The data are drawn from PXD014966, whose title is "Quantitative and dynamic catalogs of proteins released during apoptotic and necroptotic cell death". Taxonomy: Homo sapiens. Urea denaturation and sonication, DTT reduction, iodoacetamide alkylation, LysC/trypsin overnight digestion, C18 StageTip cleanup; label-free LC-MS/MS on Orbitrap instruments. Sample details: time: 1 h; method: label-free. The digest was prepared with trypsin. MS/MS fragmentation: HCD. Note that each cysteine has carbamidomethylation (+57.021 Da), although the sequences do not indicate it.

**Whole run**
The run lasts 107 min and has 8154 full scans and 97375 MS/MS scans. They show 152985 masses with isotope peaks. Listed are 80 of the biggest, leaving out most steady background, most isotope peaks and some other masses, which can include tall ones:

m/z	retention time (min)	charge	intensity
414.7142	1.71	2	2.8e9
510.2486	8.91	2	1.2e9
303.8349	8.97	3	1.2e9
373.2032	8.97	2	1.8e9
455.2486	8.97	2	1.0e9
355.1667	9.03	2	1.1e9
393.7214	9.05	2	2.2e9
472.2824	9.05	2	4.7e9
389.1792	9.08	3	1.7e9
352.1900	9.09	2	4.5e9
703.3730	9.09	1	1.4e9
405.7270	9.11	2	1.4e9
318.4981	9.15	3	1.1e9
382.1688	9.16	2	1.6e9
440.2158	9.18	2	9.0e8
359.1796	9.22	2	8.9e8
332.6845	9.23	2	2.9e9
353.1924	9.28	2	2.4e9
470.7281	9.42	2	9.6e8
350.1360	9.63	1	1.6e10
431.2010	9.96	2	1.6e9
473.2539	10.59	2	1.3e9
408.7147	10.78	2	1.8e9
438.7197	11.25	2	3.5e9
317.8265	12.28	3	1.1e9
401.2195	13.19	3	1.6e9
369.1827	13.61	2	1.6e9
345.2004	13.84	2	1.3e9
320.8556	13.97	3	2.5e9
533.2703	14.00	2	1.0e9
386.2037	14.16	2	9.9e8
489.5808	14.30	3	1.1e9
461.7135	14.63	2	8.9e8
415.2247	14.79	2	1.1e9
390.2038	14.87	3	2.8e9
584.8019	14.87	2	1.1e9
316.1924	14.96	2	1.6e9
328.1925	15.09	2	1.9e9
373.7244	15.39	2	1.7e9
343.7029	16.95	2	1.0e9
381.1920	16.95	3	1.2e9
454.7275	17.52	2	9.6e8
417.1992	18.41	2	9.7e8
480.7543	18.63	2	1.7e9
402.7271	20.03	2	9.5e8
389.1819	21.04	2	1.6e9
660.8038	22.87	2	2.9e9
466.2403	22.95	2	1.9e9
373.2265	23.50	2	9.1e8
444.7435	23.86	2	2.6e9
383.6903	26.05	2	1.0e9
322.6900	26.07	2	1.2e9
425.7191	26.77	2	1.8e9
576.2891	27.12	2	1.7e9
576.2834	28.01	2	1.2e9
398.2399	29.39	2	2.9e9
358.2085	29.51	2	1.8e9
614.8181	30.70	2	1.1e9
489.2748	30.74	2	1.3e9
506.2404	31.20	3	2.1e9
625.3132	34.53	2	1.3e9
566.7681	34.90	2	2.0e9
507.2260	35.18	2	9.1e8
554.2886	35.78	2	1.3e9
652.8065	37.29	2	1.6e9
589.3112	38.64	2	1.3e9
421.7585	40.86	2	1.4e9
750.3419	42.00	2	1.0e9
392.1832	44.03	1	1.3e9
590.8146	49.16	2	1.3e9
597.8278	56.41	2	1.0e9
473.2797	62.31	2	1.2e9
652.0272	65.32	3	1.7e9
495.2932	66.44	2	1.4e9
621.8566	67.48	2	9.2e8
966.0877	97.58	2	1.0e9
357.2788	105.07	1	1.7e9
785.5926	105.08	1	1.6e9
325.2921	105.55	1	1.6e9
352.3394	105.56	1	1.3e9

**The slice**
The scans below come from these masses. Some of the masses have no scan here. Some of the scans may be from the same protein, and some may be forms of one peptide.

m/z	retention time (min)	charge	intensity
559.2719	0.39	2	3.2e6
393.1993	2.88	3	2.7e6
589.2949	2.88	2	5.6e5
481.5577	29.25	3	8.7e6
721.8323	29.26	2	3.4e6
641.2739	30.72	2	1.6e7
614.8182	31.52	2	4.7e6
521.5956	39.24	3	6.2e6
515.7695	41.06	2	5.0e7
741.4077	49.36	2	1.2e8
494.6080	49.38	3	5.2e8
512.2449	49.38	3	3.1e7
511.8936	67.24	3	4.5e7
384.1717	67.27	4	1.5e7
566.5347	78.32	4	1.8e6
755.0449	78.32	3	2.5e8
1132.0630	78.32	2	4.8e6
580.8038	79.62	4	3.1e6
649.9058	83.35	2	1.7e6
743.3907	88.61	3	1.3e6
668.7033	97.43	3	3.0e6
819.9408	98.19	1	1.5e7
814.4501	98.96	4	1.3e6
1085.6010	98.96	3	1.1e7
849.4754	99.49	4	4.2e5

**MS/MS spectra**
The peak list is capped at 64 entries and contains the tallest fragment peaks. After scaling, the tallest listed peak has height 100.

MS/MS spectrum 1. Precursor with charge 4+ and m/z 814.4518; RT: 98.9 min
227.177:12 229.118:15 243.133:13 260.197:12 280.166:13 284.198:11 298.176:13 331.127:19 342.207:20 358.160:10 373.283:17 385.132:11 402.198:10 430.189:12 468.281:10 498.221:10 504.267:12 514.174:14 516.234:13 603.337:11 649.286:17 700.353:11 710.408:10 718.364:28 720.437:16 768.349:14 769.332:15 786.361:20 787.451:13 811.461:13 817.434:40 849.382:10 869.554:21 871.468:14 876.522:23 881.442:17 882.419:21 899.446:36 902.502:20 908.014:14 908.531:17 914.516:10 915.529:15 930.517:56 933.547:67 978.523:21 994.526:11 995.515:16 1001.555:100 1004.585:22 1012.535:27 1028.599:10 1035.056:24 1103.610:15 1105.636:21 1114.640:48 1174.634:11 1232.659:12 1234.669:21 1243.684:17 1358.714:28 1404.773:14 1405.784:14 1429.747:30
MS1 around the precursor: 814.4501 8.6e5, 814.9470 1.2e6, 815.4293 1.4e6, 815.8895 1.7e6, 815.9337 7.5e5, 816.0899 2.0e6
Suggested sequence: SENVQDLLLLDVTPLSLGIETAGGVM[+15.9949]TVLIK
Match confidence: firm
From: Heat shock cognate 71 kDa protein (HSPA8, P11142)
Fragment ions: 933.547 = y9 | 899.446 = b8 | 1012.535 = b9 | 876.522 = y8 | 1004.585 = y10 | 1234.669 = y12 | 1105.636 = y11 | 882.419 = b8-NH3 | 786.361 = b7 | 331.127 = b3 | 373.283 = y3 | 881.442 = b8-H2O | 720.437 = y6 | 995.515 = b9-NH3 | 915.529 = y9-H2O | 769.332 = b7-NH3 | 1405.784 = y14 iso1 | 768.349 = b7-H2O | 1404.773 = y14 | 908.014 = y18(2+) | 298.176 = internal-VTP | 280.166 = internal-VTP-H2O | 430.189 = b4 | 260.197 = y2 | 994.526 = b9-H2O | 284.198 = internal-LGI | 468.281 = internal-PLSLG | 402.198 = a4
Probably mixed in: SLADELALVDVLEDK (2+, m/z 815.43): 504.267 = y4 | 516.234 = b5 | 603.337 = y5 | 700.353 = b7 | 718.364 = y6 | 817.434 = y7 | 930.517 = y8 | 1001.555 = y9 | 1114.640 = y10 | 1243.684 = y11 | 1358.714 = y12 | 1429.747 = y13

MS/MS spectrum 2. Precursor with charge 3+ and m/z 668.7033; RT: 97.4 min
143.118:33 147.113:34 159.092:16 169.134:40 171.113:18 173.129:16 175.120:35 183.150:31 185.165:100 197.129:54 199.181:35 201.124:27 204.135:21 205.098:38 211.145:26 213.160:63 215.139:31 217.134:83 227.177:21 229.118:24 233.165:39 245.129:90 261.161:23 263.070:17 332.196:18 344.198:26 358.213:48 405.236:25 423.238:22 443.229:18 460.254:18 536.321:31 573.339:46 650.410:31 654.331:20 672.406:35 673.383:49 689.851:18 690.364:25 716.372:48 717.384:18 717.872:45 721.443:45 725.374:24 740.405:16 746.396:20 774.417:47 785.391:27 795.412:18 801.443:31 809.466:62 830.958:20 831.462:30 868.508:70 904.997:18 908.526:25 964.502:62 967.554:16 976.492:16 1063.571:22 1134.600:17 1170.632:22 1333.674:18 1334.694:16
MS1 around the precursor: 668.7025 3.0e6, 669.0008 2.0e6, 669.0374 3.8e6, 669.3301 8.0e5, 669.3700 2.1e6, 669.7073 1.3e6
Suggested sequence: VPFILTYDFVHVIQQGK
Match confidence: firm
From: Phosphatidylinositol 4,5-bisphosphate 3-kinase catalytic subunit delta isoform (PIK3CD, O00329)
Fragment ions: 809.466 = y7 | 197.129 = b2 | 358.213 = internal-PFI | 774.417 = y13(2+) | 573.339 = y5 | 717.872 = y12(2+) | 169.134 = a2 | 672.406 = y6 | 147.113 = y1 | 831.462 = y14(2+) iso1 | 344.198 = b3 | 405.236 = y7(2+) | 908.526 = y8 | 1170.632 = y10 | 204.135 = y2 | 830.958 = y14(2+) | 460.254 = y4 | 443.229 = y4-NH3 | 332.196 = y3

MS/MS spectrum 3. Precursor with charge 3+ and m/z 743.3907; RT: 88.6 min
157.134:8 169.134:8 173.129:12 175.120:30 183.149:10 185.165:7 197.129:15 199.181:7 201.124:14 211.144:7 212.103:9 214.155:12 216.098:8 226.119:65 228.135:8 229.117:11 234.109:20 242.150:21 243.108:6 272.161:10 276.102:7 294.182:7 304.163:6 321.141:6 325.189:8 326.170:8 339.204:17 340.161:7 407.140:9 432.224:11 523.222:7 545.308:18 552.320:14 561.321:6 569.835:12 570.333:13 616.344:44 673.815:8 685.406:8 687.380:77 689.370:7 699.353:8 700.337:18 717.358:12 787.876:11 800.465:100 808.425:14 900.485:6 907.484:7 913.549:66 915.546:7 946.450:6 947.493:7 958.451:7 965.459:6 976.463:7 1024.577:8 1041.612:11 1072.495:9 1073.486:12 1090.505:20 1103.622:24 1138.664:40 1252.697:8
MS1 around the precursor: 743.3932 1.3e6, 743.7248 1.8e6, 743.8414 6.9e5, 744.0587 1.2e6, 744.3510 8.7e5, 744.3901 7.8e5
Suggested sequence: QLTVQM[+15.9949]MQNPQILAALQER
Match confidence: firm
From: Nucleosome assembly protein 1-like 1 (NAP1L1, P55209)
Fragment ions: 800.465 = y7 | 687.380 = y6 | 913.549 = y8 | 226.119 = internal-PQ | 616.344 = y5 | 1138.664 = y10 | 175.120 = y1 | 242.150 = b2 | 1090.505 = b9 | 545.308 = y4 | 700.337 = b6-NH3 | 339.204 = internal-PQI | 552.320 = b5-H2O | 201.124 = internal-TV | 570.333 = y10(2+) iso1 | 717.358 = b6 | 214.155 = a2 | 1073.486 = b9-NH3 | 173.129 = internal-TV-CO | 569.835 = y10(2+) | 432.224 = y3 | 1041.612 = y9 | 407.140 = internal-QM[+15.9949]M | 212.103 = internal-NP | 1072.495 = b9-H2O | 326.170 = b3-NH3 | 228.135 = internal-VQ | 699.353 = b6-H2O | 325.189 = b3-H2O | 1252.697 = y11 | 1024.577 = y9-NH3 | 340.161 = internal-QNP | 976.463 = b8 | 689.370 = a6 | 958.451 = b8-H2O | 276.102 = internal-QM[+15.9949] | 304.163 = y2 | 243.108 = internal-QN | 561.321 = y10-NH3(2+)

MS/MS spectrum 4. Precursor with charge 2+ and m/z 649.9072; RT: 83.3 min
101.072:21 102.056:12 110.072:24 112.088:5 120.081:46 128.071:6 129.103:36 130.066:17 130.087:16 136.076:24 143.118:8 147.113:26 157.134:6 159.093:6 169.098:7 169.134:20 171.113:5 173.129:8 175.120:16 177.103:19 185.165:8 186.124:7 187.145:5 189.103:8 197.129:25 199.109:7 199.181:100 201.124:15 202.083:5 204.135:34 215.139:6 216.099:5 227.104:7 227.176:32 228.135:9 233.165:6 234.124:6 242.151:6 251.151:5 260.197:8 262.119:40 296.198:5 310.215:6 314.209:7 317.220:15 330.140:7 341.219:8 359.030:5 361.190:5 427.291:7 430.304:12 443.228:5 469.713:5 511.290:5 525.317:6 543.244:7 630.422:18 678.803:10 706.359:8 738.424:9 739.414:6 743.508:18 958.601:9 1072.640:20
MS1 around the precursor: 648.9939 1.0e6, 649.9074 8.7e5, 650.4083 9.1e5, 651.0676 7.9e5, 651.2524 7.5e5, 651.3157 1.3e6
Suggested sequence: LINSQISLLIGK
Match confidence: firm
From: Phosphatidylinositol 4,5-bisphosphate 3-kinase catalytic subunit delta isoform (PIK3CD, O00329)
Fragment ions: 199.181 = a2 | 129.103 = y1-H2O | 204.135 = y2 | 227.176 = b2 | 147.113 = y1 | 101.072 = imm. Q | 1072.640 = y10 | 630.422 = y6 | 743.508 = y7 | 130.087 = y1-NH3 | 317.220 = y3 | 430.304 = y4 | 958.601 = y9 | 738.424 = b7-H2O | 341.219 = b3 | 330.140 = internal-NSQ | 186.124 = y2-H2O | 314.209 = internal-ISL | 427.291 = internal-ISLL | 443.228 = internal-INSQ | 296.198 = internal-ISL-H2O

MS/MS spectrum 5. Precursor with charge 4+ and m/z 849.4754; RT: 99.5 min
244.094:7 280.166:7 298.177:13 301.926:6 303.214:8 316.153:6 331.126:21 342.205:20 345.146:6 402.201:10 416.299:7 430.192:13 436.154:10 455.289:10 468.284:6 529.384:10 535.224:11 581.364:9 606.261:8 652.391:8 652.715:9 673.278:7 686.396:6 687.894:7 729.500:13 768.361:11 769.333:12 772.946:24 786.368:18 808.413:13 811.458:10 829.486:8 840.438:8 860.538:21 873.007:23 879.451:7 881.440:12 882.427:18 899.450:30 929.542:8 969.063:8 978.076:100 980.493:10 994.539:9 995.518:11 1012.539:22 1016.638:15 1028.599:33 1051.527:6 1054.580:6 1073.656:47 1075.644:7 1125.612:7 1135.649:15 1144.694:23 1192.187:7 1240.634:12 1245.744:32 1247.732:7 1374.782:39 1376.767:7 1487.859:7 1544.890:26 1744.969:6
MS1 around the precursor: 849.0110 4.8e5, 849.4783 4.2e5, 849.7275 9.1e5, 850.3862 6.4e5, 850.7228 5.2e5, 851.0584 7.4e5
Relative to scan 1, the neutral mass is about 140.09 Da heavier. Recurring here: scan 1's b3, b4, b7, b8 and b9. Moved by the same mass: that scan's y6 to 860.538 (y7 here), y8 to 1016.638 (y9 here), y9 to 1073.656 (y10 here), y10 to 1144.694 (y11 here), y11 to 1245.744 (y12 here).
Suggested sequence: SENVQDLLLLDVTPLSLGIETAGGVMTVLIKR
Match confidence: firm
From: Heat shock cognate 71 kDa protein (HSPA8, P11142)
Fragment ions: 978.076 = y19(2+) | 1073.656 = y10 | 1374.782 = y13 | 1028.599 = y20(2+) | 1245.744 = y12 | 899.450 = b8 | 1544.890 = y15 | 772.946 = y15(2+) | 1144.694 = y11 | 873.007 = y17(2+) | 1012.539 = b9 | 860.538 = y7 | 331.126 = b3 | 342.205 = internal-DLL | 786.368 = b7 | 882.427 = b8-NH3 | 1016.638 = y9 | 1135.649 = y22(2+) | 729.500 = y6 | 298.177 = internal-VTP | 430.192 = b4 | 1240.634 = b11 | 769.333 = b7-NH3 | 881.440 = b8-H2O | 768.361 = b7-H2O | 995.518 = b9-NH3 | 455.289 = internal-DLLL | 529.384 = y4 | 402.201 = a4 | 994.539 = b9-H2O | 581.364 = internal-PLSLGI | 652.391 = y19(3+) | 303.214 = y2 | 929.542 = y18(2+) | 829.486 = y16(2+) | 969.063 = y19-H2O(2+) | 1487.859 = y14 | 1125.612 = b10 | 687.894 = y13(2+) | 416.299 = y3 | 244.094 = internal-EN | 1192.187 = y23(2+) | 673.278 = b6 | 280.166 = internal-VTP-H2O | 316.153 = internal-DVT | 468.284 = internal-PLSLG

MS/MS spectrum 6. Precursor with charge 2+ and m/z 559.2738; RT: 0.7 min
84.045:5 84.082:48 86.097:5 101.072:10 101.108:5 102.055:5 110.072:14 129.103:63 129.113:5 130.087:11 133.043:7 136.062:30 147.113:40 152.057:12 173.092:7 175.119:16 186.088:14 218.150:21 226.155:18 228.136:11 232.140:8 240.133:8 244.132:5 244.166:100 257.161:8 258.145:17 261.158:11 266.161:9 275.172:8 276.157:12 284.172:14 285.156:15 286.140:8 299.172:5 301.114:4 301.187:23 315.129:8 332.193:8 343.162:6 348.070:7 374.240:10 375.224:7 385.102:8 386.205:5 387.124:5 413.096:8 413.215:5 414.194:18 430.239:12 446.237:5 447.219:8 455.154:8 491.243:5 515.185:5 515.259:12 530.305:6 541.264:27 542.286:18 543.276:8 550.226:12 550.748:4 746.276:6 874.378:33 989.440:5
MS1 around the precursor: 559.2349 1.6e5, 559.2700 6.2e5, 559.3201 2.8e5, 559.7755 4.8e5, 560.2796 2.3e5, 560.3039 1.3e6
Suggested sequence: KDEEKEDPK
Match confidence: firm
From: Nucleosome assembly protein 1-like 1 (NAP1L1, P55209)
Fragment ions: 244.166 = y2 | 129.103 = y1-H2O | 84.082 = imm. K-NH3 | 147.113 = y1 | 874.378 = b7 | 226.155 = y2-H2O | 130.087 = y1-NH3 | 102.055 = imm. E | 101.108 = a1 | 989.440 = y8 | 244.132 = b2 | 84.045 = imm. E-H2O | 550.748 = prec-NH3(2+)

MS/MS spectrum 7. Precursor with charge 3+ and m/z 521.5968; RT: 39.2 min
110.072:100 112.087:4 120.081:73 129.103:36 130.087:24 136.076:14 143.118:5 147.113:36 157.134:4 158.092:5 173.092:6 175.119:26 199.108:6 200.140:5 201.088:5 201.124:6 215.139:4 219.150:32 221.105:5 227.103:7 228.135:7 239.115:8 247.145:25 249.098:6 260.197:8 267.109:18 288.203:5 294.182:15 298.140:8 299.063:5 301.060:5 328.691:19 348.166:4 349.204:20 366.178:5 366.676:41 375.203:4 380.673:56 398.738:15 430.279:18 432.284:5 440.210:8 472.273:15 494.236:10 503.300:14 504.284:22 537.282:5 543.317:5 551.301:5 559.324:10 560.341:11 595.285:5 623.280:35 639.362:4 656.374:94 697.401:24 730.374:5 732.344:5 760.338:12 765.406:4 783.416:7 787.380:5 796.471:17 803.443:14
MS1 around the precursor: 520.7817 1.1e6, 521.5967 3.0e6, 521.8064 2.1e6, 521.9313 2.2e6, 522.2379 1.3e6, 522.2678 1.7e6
Suggested sequence: HEVQEHFPEALAR
Match confidence: firm
From: Phosphatidylinositol 4,5-bisphosphate 3-kinase catalytic subunit delta isoform (PIK3CD, O00329)
Fragment ions: 110.072 = imm. H | 656.374 = y6 | 120.081 = imm. F | 380.673 = b6(2+) | 623.280 = b5 | 175.119 = y1 | 328.691 = y6(2+) | 267.109 = b2 | 430.279 = y4 | 803.443 = y7 | 760.338 = b6 | 494.236 = b4 | 559.324 = y5 | 239.115 = a2 | 298.140 = internal-PEA | 227.103 = internal-PE | 228.135 = internal-VQ | 173.092 = internal-EA-CO | 249.098 = b2-H2O | 199.108 = internal-PE-CO | 732.344 = a6 | 201.088 = internal-EA | 366.178 = b3 | 595.285 = a5 | 200.140 = internal-VQ-CO | 158.092 = y1-NH3 | 112.087 = imm. R-NH3 | 348.166 = b3-H2O

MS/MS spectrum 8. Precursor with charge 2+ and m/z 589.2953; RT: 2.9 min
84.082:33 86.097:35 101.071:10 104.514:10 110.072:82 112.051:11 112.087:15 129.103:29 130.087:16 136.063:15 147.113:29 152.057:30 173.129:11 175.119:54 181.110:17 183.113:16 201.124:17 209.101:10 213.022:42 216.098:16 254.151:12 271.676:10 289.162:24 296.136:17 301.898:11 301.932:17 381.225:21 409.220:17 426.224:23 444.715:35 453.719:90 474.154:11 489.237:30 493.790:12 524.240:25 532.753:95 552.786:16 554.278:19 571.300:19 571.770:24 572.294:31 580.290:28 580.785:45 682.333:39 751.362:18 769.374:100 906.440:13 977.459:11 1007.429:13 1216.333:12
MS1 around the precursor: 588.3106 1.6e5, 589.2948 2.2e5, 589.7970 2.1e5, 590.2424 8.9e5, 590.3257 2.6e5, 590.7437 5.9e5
Suggested sequence: ISAHSQQHNR
Match confidence: firm
From: Small ribosomal subunit protein bS6m (MRPS6, P82932)
Fragment ions: 769.374 = y6 | 532.753 = y9(2+) | 453.719 = y7(2+) | 110.072 = imm. H | 175.119 = y1 | 580.785 = prec-NH3(2+) | 682.333 = y5 | 444.715 = y7-H2O(2+) | 86.097 = imm. L/I | 489.237 = y8(2+) | 580.290 = prec-H2O(2+) | 524.240 = y9-NH3(2+) | 289.162 = y2 | 426.224 = y3 | 381.225 = a4 | 554.278 = y4 | 751.362 = y6-H2O | 409.220 = b4 | 296.136 = internal-SAH | 201.124 = b2 | 183.113 = b2-H2O | 216.098 = internal-SQ | 112.087 = imm. R-NH3 | 906.440 = y7 | 254.151 = b3-H2O | 977.459 = y8 | 173.129 = a2 | 101.071 = imm. Q

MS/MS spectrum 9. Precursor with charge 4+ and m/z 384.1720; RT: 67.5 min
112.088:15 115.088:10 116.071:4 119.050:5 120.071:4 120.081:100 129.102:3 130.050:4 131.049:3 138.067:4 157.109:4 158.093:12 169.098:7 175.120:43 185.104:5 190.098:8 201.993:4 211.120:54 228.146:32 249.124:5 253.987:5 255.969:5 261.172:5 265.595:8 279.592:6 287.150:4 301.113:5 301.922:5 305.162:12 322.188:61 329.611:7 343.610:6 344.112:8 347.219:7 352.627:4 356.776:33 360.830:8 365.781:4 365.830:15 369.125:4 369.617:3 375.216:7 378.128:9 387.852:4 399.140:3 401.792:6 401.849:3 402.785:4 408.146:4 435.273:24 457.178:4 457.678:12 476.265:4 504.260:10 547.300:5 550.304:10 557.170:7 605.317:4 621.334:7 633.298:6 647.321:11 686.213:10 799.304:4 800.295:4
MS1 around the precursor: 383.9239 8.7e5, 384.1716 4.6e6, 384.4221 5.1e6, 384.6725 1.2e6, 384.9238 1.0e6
Suggested sequence: ARFEELNADLFR, carrying an iron(III) ion in place of three protons (+52.911 Da) at an undetermined site
Match confidence: good
From: Heat shock cognate 71 kDa protein (HSPA8, P11142) (or a close relative)
Fragment ions: 120.081 = imm. F | 322.188 = y2 | 211.120 = b2-NH3 | 175.120 = y1 | 228.146 = b2 | 435.273 = y3 | 112.088 = imm. R-NH3 | 158.093 = y1-NH3 | 305.162 = y2-NH3 | 550.304 = y4 | 686.213 = b5 | 375.216 = b3 | 621.334 = y5 | 347.219 = a3 | 557.170 = b4 | 343.610 = b5(2+) | 301.113 = internal-NAD | 457.178 = b7(2+) | 157.109 = y1-H2O | 799.304 = b6

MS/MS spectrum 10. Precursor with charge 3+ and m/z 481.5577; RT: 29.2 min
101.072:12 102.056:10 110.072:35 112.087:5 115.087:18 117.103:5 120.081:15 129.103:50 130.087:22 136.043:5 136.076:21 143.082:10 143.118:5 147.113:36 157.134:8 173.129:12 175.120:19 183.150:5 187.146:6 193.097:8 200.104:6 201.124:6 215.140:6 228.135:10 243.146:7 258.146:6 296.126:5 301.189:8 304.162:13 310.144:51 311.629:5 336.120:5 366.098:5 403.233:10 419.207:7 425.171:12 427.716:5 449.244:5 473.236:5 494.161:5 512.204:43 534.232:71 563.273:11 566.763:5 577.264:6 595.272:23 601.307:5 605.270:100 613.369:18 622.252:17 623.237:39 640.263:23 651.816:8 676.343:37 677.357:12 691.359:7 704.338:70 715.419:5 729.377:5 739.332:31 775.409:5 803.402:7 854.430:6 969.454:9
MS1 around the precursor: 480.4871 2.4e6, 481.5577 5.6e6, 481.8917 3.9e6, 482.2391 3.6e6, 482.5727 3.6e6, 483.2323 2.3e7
Suggested sequence: RFDDAVVQSDM[+31.9898]K
Match confidence: good
From: Heat shock cognate 71 kDa protein (HSPA8, P11142)
Fragment ions: 605.270 = b5 | 534.232 = b4 | 704.338 = b6 | 310.144 = y2 | 129.103 = y1-H2O | 512.204 = y4 | 623.237 = y5-NH3 | 676.343 = a6 | 147.113 = y1 | 739.332 = y6 | 640.263 = y5 | 130.087 = y1-NH3 | 622.252 = y5-H2O | 120.081 = imm. F | 425.171 = y3 | 101.072 = imm. Q | 228.135 = internal-VQ | 419.207 = b3 | 803.402 = b7 | 366.098 = internal-SDM[+31.9898] | 311.629 = y5-H2O(2+) | 112.087 = imm. R-NH3 | 775.409 = a7

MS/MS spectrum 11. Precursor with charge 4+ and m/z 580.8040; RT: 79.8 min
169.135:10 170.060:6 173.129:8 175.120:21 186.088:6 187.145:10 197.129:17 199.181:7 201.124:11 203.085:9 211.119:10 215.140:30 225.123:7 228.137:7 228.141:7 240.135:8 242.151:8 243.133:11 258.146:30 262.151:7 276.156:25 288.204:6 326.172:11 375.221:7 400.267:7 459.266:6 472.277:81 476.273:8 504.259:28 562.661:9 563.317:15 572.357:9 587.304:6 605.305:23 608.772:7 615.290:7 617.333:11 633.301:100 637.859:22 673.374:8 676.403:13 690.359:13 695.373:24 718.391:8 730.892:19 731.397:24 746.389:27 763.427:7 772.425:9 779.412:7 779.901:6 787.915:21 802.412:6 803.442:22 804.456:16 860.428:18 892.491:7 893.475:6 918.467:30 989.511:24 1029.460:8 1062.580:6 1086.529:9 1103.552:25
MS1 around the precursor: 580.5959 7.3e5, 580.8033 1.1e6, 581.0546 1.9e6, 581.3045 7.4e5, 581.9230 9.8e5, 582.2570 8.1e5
Suggested sequence: ARFEELNADLFRGTLDPVEK
Match confidence: firm
From: Heat shock cognate 71 kDa protein (HSPA8, P11142)
Fragment ions: 633.301 = b5 | 472.277 = y4 | 258.146 = y2-H2O | 215.140 = internal-TL | 504.259 = b4 | 746.389 = b6 | 276.156 = y2 | 731.397 = y13(2+) iso1 | 695.373 = y12(2+) | 605.305 = a5 | 637.859 = y11(2+) | 787.915 = y14(2+) | 730.892 = y13(2+) | 860.428 = b7 | 197.129 = internal-PV | 243.133 = internal-EL | 326.172 = internal-LDP | 211.119 = b2-NH3 | 187.145 = internal-TL-CO | 169.135 = internal-PV-CO | 1029.460 = b9-NH3 | 718.391 = a6 | 615.290 = b5-H2O | 228.137 = internal-LN | 225.123 = internal-EL-H2O | 587.304 = y5 | 186.088 = internal-NA

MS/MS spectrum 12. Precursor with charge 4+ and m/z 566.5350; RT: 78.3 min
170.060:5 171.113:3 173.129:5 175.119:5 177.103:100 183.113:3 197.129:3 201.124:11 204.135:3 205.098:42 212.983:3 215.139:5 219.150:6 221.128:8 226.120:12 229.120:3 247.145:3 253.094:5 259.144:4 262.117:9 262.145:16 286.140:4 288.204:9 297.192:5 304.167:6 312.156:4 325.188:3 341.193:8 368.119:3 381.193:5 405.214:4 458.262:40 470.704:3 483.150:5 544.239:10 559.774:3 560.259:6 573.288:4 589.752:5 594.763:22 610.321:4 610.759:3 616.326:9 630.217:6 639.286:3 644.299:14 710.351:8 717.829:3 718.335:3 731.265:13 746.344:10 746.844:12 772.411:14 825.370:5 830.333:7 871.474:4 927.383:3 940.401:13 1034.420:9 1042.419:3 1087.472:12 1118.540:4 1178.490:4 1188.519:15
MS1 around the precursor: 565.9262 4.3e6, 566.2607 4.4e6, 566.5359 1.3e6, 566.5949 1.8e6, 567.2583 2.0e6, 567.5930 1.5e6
Suggested sequence: GPAVGIDLGTTYSCVGVFQHGK
Match confidence: good
From: Heat shock cognate 71 kDa protein (HSPA8, P11142)
Fragment ions: 772.411 = y7 | 226.120 = b3 | 616.326 = y5 | 341.193 = y3 | 297.192 = a4 | 1118.540 = y10 | 871.474 = y8 | 610.321 = b7 | 325.188 = b4 | 204.135 = y2 | 559.774 = y10(2+)

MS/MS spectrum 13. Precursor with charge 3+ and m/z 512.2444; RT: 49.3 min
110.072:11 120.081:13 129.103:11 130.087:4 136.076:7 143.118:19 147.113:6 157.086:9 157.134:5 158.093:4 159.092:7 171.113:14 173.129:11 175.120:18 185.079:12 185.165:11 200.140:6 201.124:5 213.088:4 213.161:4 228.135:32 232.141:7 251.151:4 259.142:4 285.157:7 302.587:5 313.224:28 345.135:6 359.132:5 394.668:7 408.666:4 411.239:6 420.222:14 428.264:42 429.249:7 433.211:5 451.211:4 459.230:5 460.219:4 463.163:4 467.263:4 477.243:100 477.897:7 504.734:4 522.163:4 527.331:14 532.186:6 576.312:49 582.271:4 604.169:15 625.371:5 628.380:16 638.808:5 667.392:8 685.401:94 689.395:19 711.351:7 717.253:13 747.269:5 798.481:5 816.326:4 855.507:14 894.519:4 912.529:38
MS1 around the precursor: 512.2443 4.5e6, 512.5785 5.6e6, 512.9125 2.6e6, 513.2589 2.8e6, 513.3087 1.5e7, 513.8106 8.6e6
Suggested sequence: SQIHDIVLVGGSTR and an iron(III) ion in place of three protons (+52.911 Da), position not fixed by the fragments
Match confidence: tentative
From: Heat shock cognate 71 kDa protein (HSPA8, P11142), if the peptide is right
Fragment ions: 477.243 = y5 | 576.312 = y6 | 689.395 = y7 | 175.120 = y1 | 420.222 = y4 | 110.072 = imm. H | 459.230 = y5-H2O | 747.269 = b6 | 158.093 = y1-NH3 | 460.219 = y5-NH3 | 259.142 = y2-NH3

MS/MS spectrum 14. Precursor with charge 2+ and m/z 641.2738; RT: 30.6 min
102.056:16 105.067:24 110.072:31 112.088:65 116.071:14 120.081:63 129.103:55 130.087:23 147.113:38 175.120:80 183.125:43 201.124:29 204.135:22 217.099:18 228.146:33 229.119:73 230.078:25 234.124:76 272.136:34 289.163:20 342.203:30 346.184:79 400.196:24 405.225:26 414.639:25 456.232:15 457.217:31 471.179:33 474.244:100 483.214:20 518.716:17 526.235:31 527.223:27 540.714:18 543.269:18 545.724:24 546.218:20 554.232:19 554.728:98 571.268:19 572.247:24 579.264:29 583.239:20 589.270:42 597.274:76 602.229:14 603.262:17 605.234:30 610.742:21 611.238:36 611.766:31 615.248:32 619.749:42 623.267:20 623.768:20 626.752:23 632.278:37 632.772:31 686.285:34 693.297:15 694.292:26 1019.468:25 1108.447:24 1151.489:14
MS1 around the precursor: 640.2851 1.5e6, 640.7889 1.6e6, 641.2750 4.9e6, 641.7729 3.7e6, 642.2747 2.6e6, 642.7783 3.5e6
Suggested sequence: VEIIANDQGNR and an iron(III) ion in place of three protons (+52.911 Da), position not fixed by the fragments
Match confidence: fair
Runners-up: VEILANDQGNR, carrying an iron(III) ion in place of three protons (+52.911 Da) at an undetermined site - speculative
From: Heat shock cognate 71 kDa protein (HSPA8, P11142) (or a close relative)
Fragment ions, taking the likeliest candidate: 474.244 = y4 | 175.120 = y1 | 346.184 = y3 | 229.119 = b2 | 112.088 = imm. R-NH3 | 272.136 = y2-NH3 | 457.217 = y4-NH3 | 342.203 = b3 | 201.124 = a2 | 527.223 = y9(2+) | 289.163 = y2 | 102.056 = imm. E | 456.232 = y4-H2O

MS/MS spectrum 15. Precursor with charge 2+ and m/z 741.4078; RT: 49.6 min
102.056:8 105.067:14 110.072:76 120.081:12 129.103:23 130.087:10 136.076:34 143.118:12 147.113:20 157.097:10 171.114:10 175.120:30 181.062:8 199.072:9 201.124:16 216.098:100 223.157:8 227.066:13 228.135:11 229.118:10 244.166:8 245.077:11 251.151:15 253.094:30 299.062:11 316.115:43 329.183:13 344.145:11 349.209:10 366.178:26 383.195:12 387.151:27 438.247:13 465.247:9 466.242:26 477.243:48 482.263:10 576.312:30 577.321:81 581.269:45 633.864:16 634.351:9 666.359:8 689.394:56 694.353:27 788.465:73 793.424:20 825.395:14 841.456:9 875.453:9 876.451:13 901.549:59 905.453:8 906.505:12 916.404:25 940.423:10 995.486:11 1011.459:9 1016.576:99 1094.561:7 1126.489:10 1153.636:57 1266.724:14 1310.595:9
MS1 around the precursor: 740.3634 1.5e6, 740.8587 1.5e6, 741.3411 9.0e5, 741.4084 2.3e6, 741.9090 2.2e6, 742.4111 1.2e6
Suggested sequence: SQIHDIVLVGGSTR
Match confidence: firm
From: Heat shock cognate 71 kDa protein (HSPA8, P11142)
Fragment ions: 216.098 = b2 | 1016.576 = y10 | 577.321 = y11(2+) | 110.072 = imm. H | 788.465 = y8 | 901.549 = y9 | 1153.636 = y11 | 689.394 = y7 | 477.243 = y5 | 581.269 = b5 | 253.094 = internal-HD | 576.312 = y6 | 175.120 = y1 | 694.353 = b6 | 466.242 = b4 | 366.178 = internal-IHD | 129.103 = internal-VG-CO | 793.424 = b7 | 201.124 = internal-DI-CO | 633.864 = y12(2+) | 251.151 = internal-IH | 1266.724 = y12 | 329.183 = b3 | 438.247 = a4 | 906.505 = b8 | 157.097 = internal-VG | 229.118 = internal-DI | 199.072 = b2-NH3 | 465.247 = internal-HDIV | 666.359 = a6 | 223.157 = internal-IH-CO

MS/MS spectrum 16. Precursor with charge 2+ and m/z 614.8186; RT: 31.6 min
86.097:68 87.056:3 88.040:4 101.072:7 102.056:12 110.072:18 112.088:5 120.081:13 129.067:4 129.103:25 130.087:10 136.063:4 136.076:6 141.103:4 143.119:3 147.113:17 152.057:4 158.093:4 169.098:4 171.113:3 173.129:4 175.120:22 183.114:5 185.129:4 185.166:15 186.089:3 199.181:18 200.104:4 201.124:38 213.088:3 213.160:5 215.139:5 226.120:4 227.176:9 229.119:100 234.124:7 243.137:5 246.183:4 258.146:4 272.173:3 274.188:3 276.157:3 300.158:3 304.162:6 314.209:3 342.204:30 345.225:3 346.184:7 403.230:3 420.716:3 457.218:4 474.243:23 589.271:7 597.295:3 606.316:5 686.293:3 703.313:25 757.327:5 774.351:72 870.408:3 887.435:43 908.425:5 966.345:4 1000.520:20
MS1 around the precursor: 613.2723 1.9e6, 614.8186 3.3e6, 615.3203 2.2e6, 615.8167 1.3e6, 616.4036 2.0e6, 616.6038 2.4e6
Suggested sequence: VEIIANDQGNR
Match confidence: fair
Runners-up: VEILANDQGNR - speculative
From: Heat shock cognate 71 kDa protein (HSPA8, P11142) (or a close relative)
Fragment ions, taking the likeliest candidate: 229.119 = b2 | 774.351 = y7 | 86.097 = imm. L/I | 887.435 = y8 | 201.124 = a2 | 342.204 = b3 | 703.313 = y6 | 474.243 = y4 | 175.120 = y1 | 1000.520 = y9 | 199.181 = internal-II-CO | 102.056 = imm. E | 227.176 = internal-II | 589.271 = y5 | 101.072 = imm. Q | 346.184 = y3 | 243.137 = internal-EI | 757.327 = y7-NH3 | 112.088 = imm. R-NH3 | 215.139 = internal-EI-CO | 88.040 = imm. D | 158.093 = y1-NH3 | 185.129 = internal-IA | 457.218 = y4-NH3 | 186.089 = internal-AN | 87.056 = imm. N | 314.209 = a3 | 686.293 = y6-NH3 | 870.408 = y8-NH3

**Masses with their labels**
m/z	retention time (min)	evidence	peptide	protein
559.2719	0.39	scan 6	KDEEKEDPK	NAP1L1
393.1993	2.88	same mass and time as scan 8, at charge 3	ISAHSQQHNR	MRPS6
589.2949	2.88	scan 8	ISAHSQQHNR	MRPS6
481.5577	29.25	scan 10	RFDDAVVQSDM[+31.9898]K	HSPA8
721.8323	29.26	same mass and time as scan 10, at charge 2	RFDDAVVQSDM[+31.9898]K	HSPA8
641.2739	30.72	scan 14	VEIIANDQGNR + an iron(III) ion in place of three protons (+52.911 Da) (site open) (I or L uncertain)	HSPA8 (or a close relative)
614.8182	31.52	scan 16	VEIIANDQGNR (I or L uncertain)	HSPA8 (or a close relative)
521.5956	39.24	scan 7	HEVQEHFPEALAR	PIK3CD
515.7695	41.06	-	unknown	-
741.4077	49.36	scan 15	SQIHDIVLVGGSTR	HSPA8
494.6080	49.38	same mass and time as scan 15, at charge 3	SQIHDIVLVGGSTR	HSPA8
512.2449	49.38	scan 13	SQIHDIVLVGGSTR and an iron(III) ion in place of three protons (+52.911 Da), position not fixed by the fragments (only a guess)	HSPA8, if the peptide is right
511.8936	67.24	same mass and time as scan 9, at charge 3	ARFEELNADLFR and an iron(III) ion in place of three protons (+52.911 Da), position not fixed by the fragments	HSPA8 (or a close relative)
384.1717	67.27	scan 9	ARFEELNADLFR plus an iron(III) ion in place of three protons (+52.911 Da), site not determined	HSPA8 (or a close relative)
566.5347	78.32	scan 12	GPAVGIDLGTTYSCVGVFQHGK	HSPA8
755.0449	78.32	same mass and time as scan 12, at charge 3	GPAVGIDLGTTYSCVGVFQHGK	HSPA8
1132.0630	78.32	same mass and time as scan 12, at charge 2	GPAVGIDLGTTYSCVGVFQHGK	HSPA8
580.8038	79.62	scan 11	ARFEELNADLFRGTLDPVEK	HSPA8
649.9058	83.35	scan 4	LINSQISLLIGK	PIK3CD
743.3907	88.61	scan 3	QLTVQM[+15.9949]MQNPQILAALQER	NAP1L1
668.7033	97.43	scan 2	VPFILTYDFVHVIQQGK	PIK3CD
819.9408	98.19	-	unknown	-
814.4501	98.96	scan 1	SENVQDLLLLDVTPLSLGIETAGGVM[+15.9949]TVLIK	HSPA8
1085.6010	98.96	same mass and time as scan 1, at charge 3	SENVQDLLLLDVTPLSLGIETAGGVM[+15.9949]TVLIK	HSPA8
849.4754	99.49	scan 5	SENVQDLLLLDVTPLSLGIETAGGVMTVLIKR	HSPA8

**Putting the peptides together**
- Scans 1, 5, 9, 10, 11, 12, 14, 15 and 16: 8 peptides of Heat shock cognate 71 kDa protein (HSPA8, P11142). These scans cover residues 4-36, 77-88, 300-319, 329-342 and 385-416 of its 646 residues. 2 of the peptides could also come from a close relative. Scan 13 may belong here too.
- Scans 2, 4 and 7: 3 peptides of Phosphatidylinositol 4,5-bisphosphate 3-kinase catalytic subunit delta isoform (PIK3CD, O00329). These scans cover residues 112-123, 536-548 and 930-946 of its 1044 residues.
- Scans 3 and 6: 2 peptides of Nucleosome assembly protein 1-like 1 (NAP1L1, P55209). These scans cover residues 37-55 and 157-165 of its 391 residues.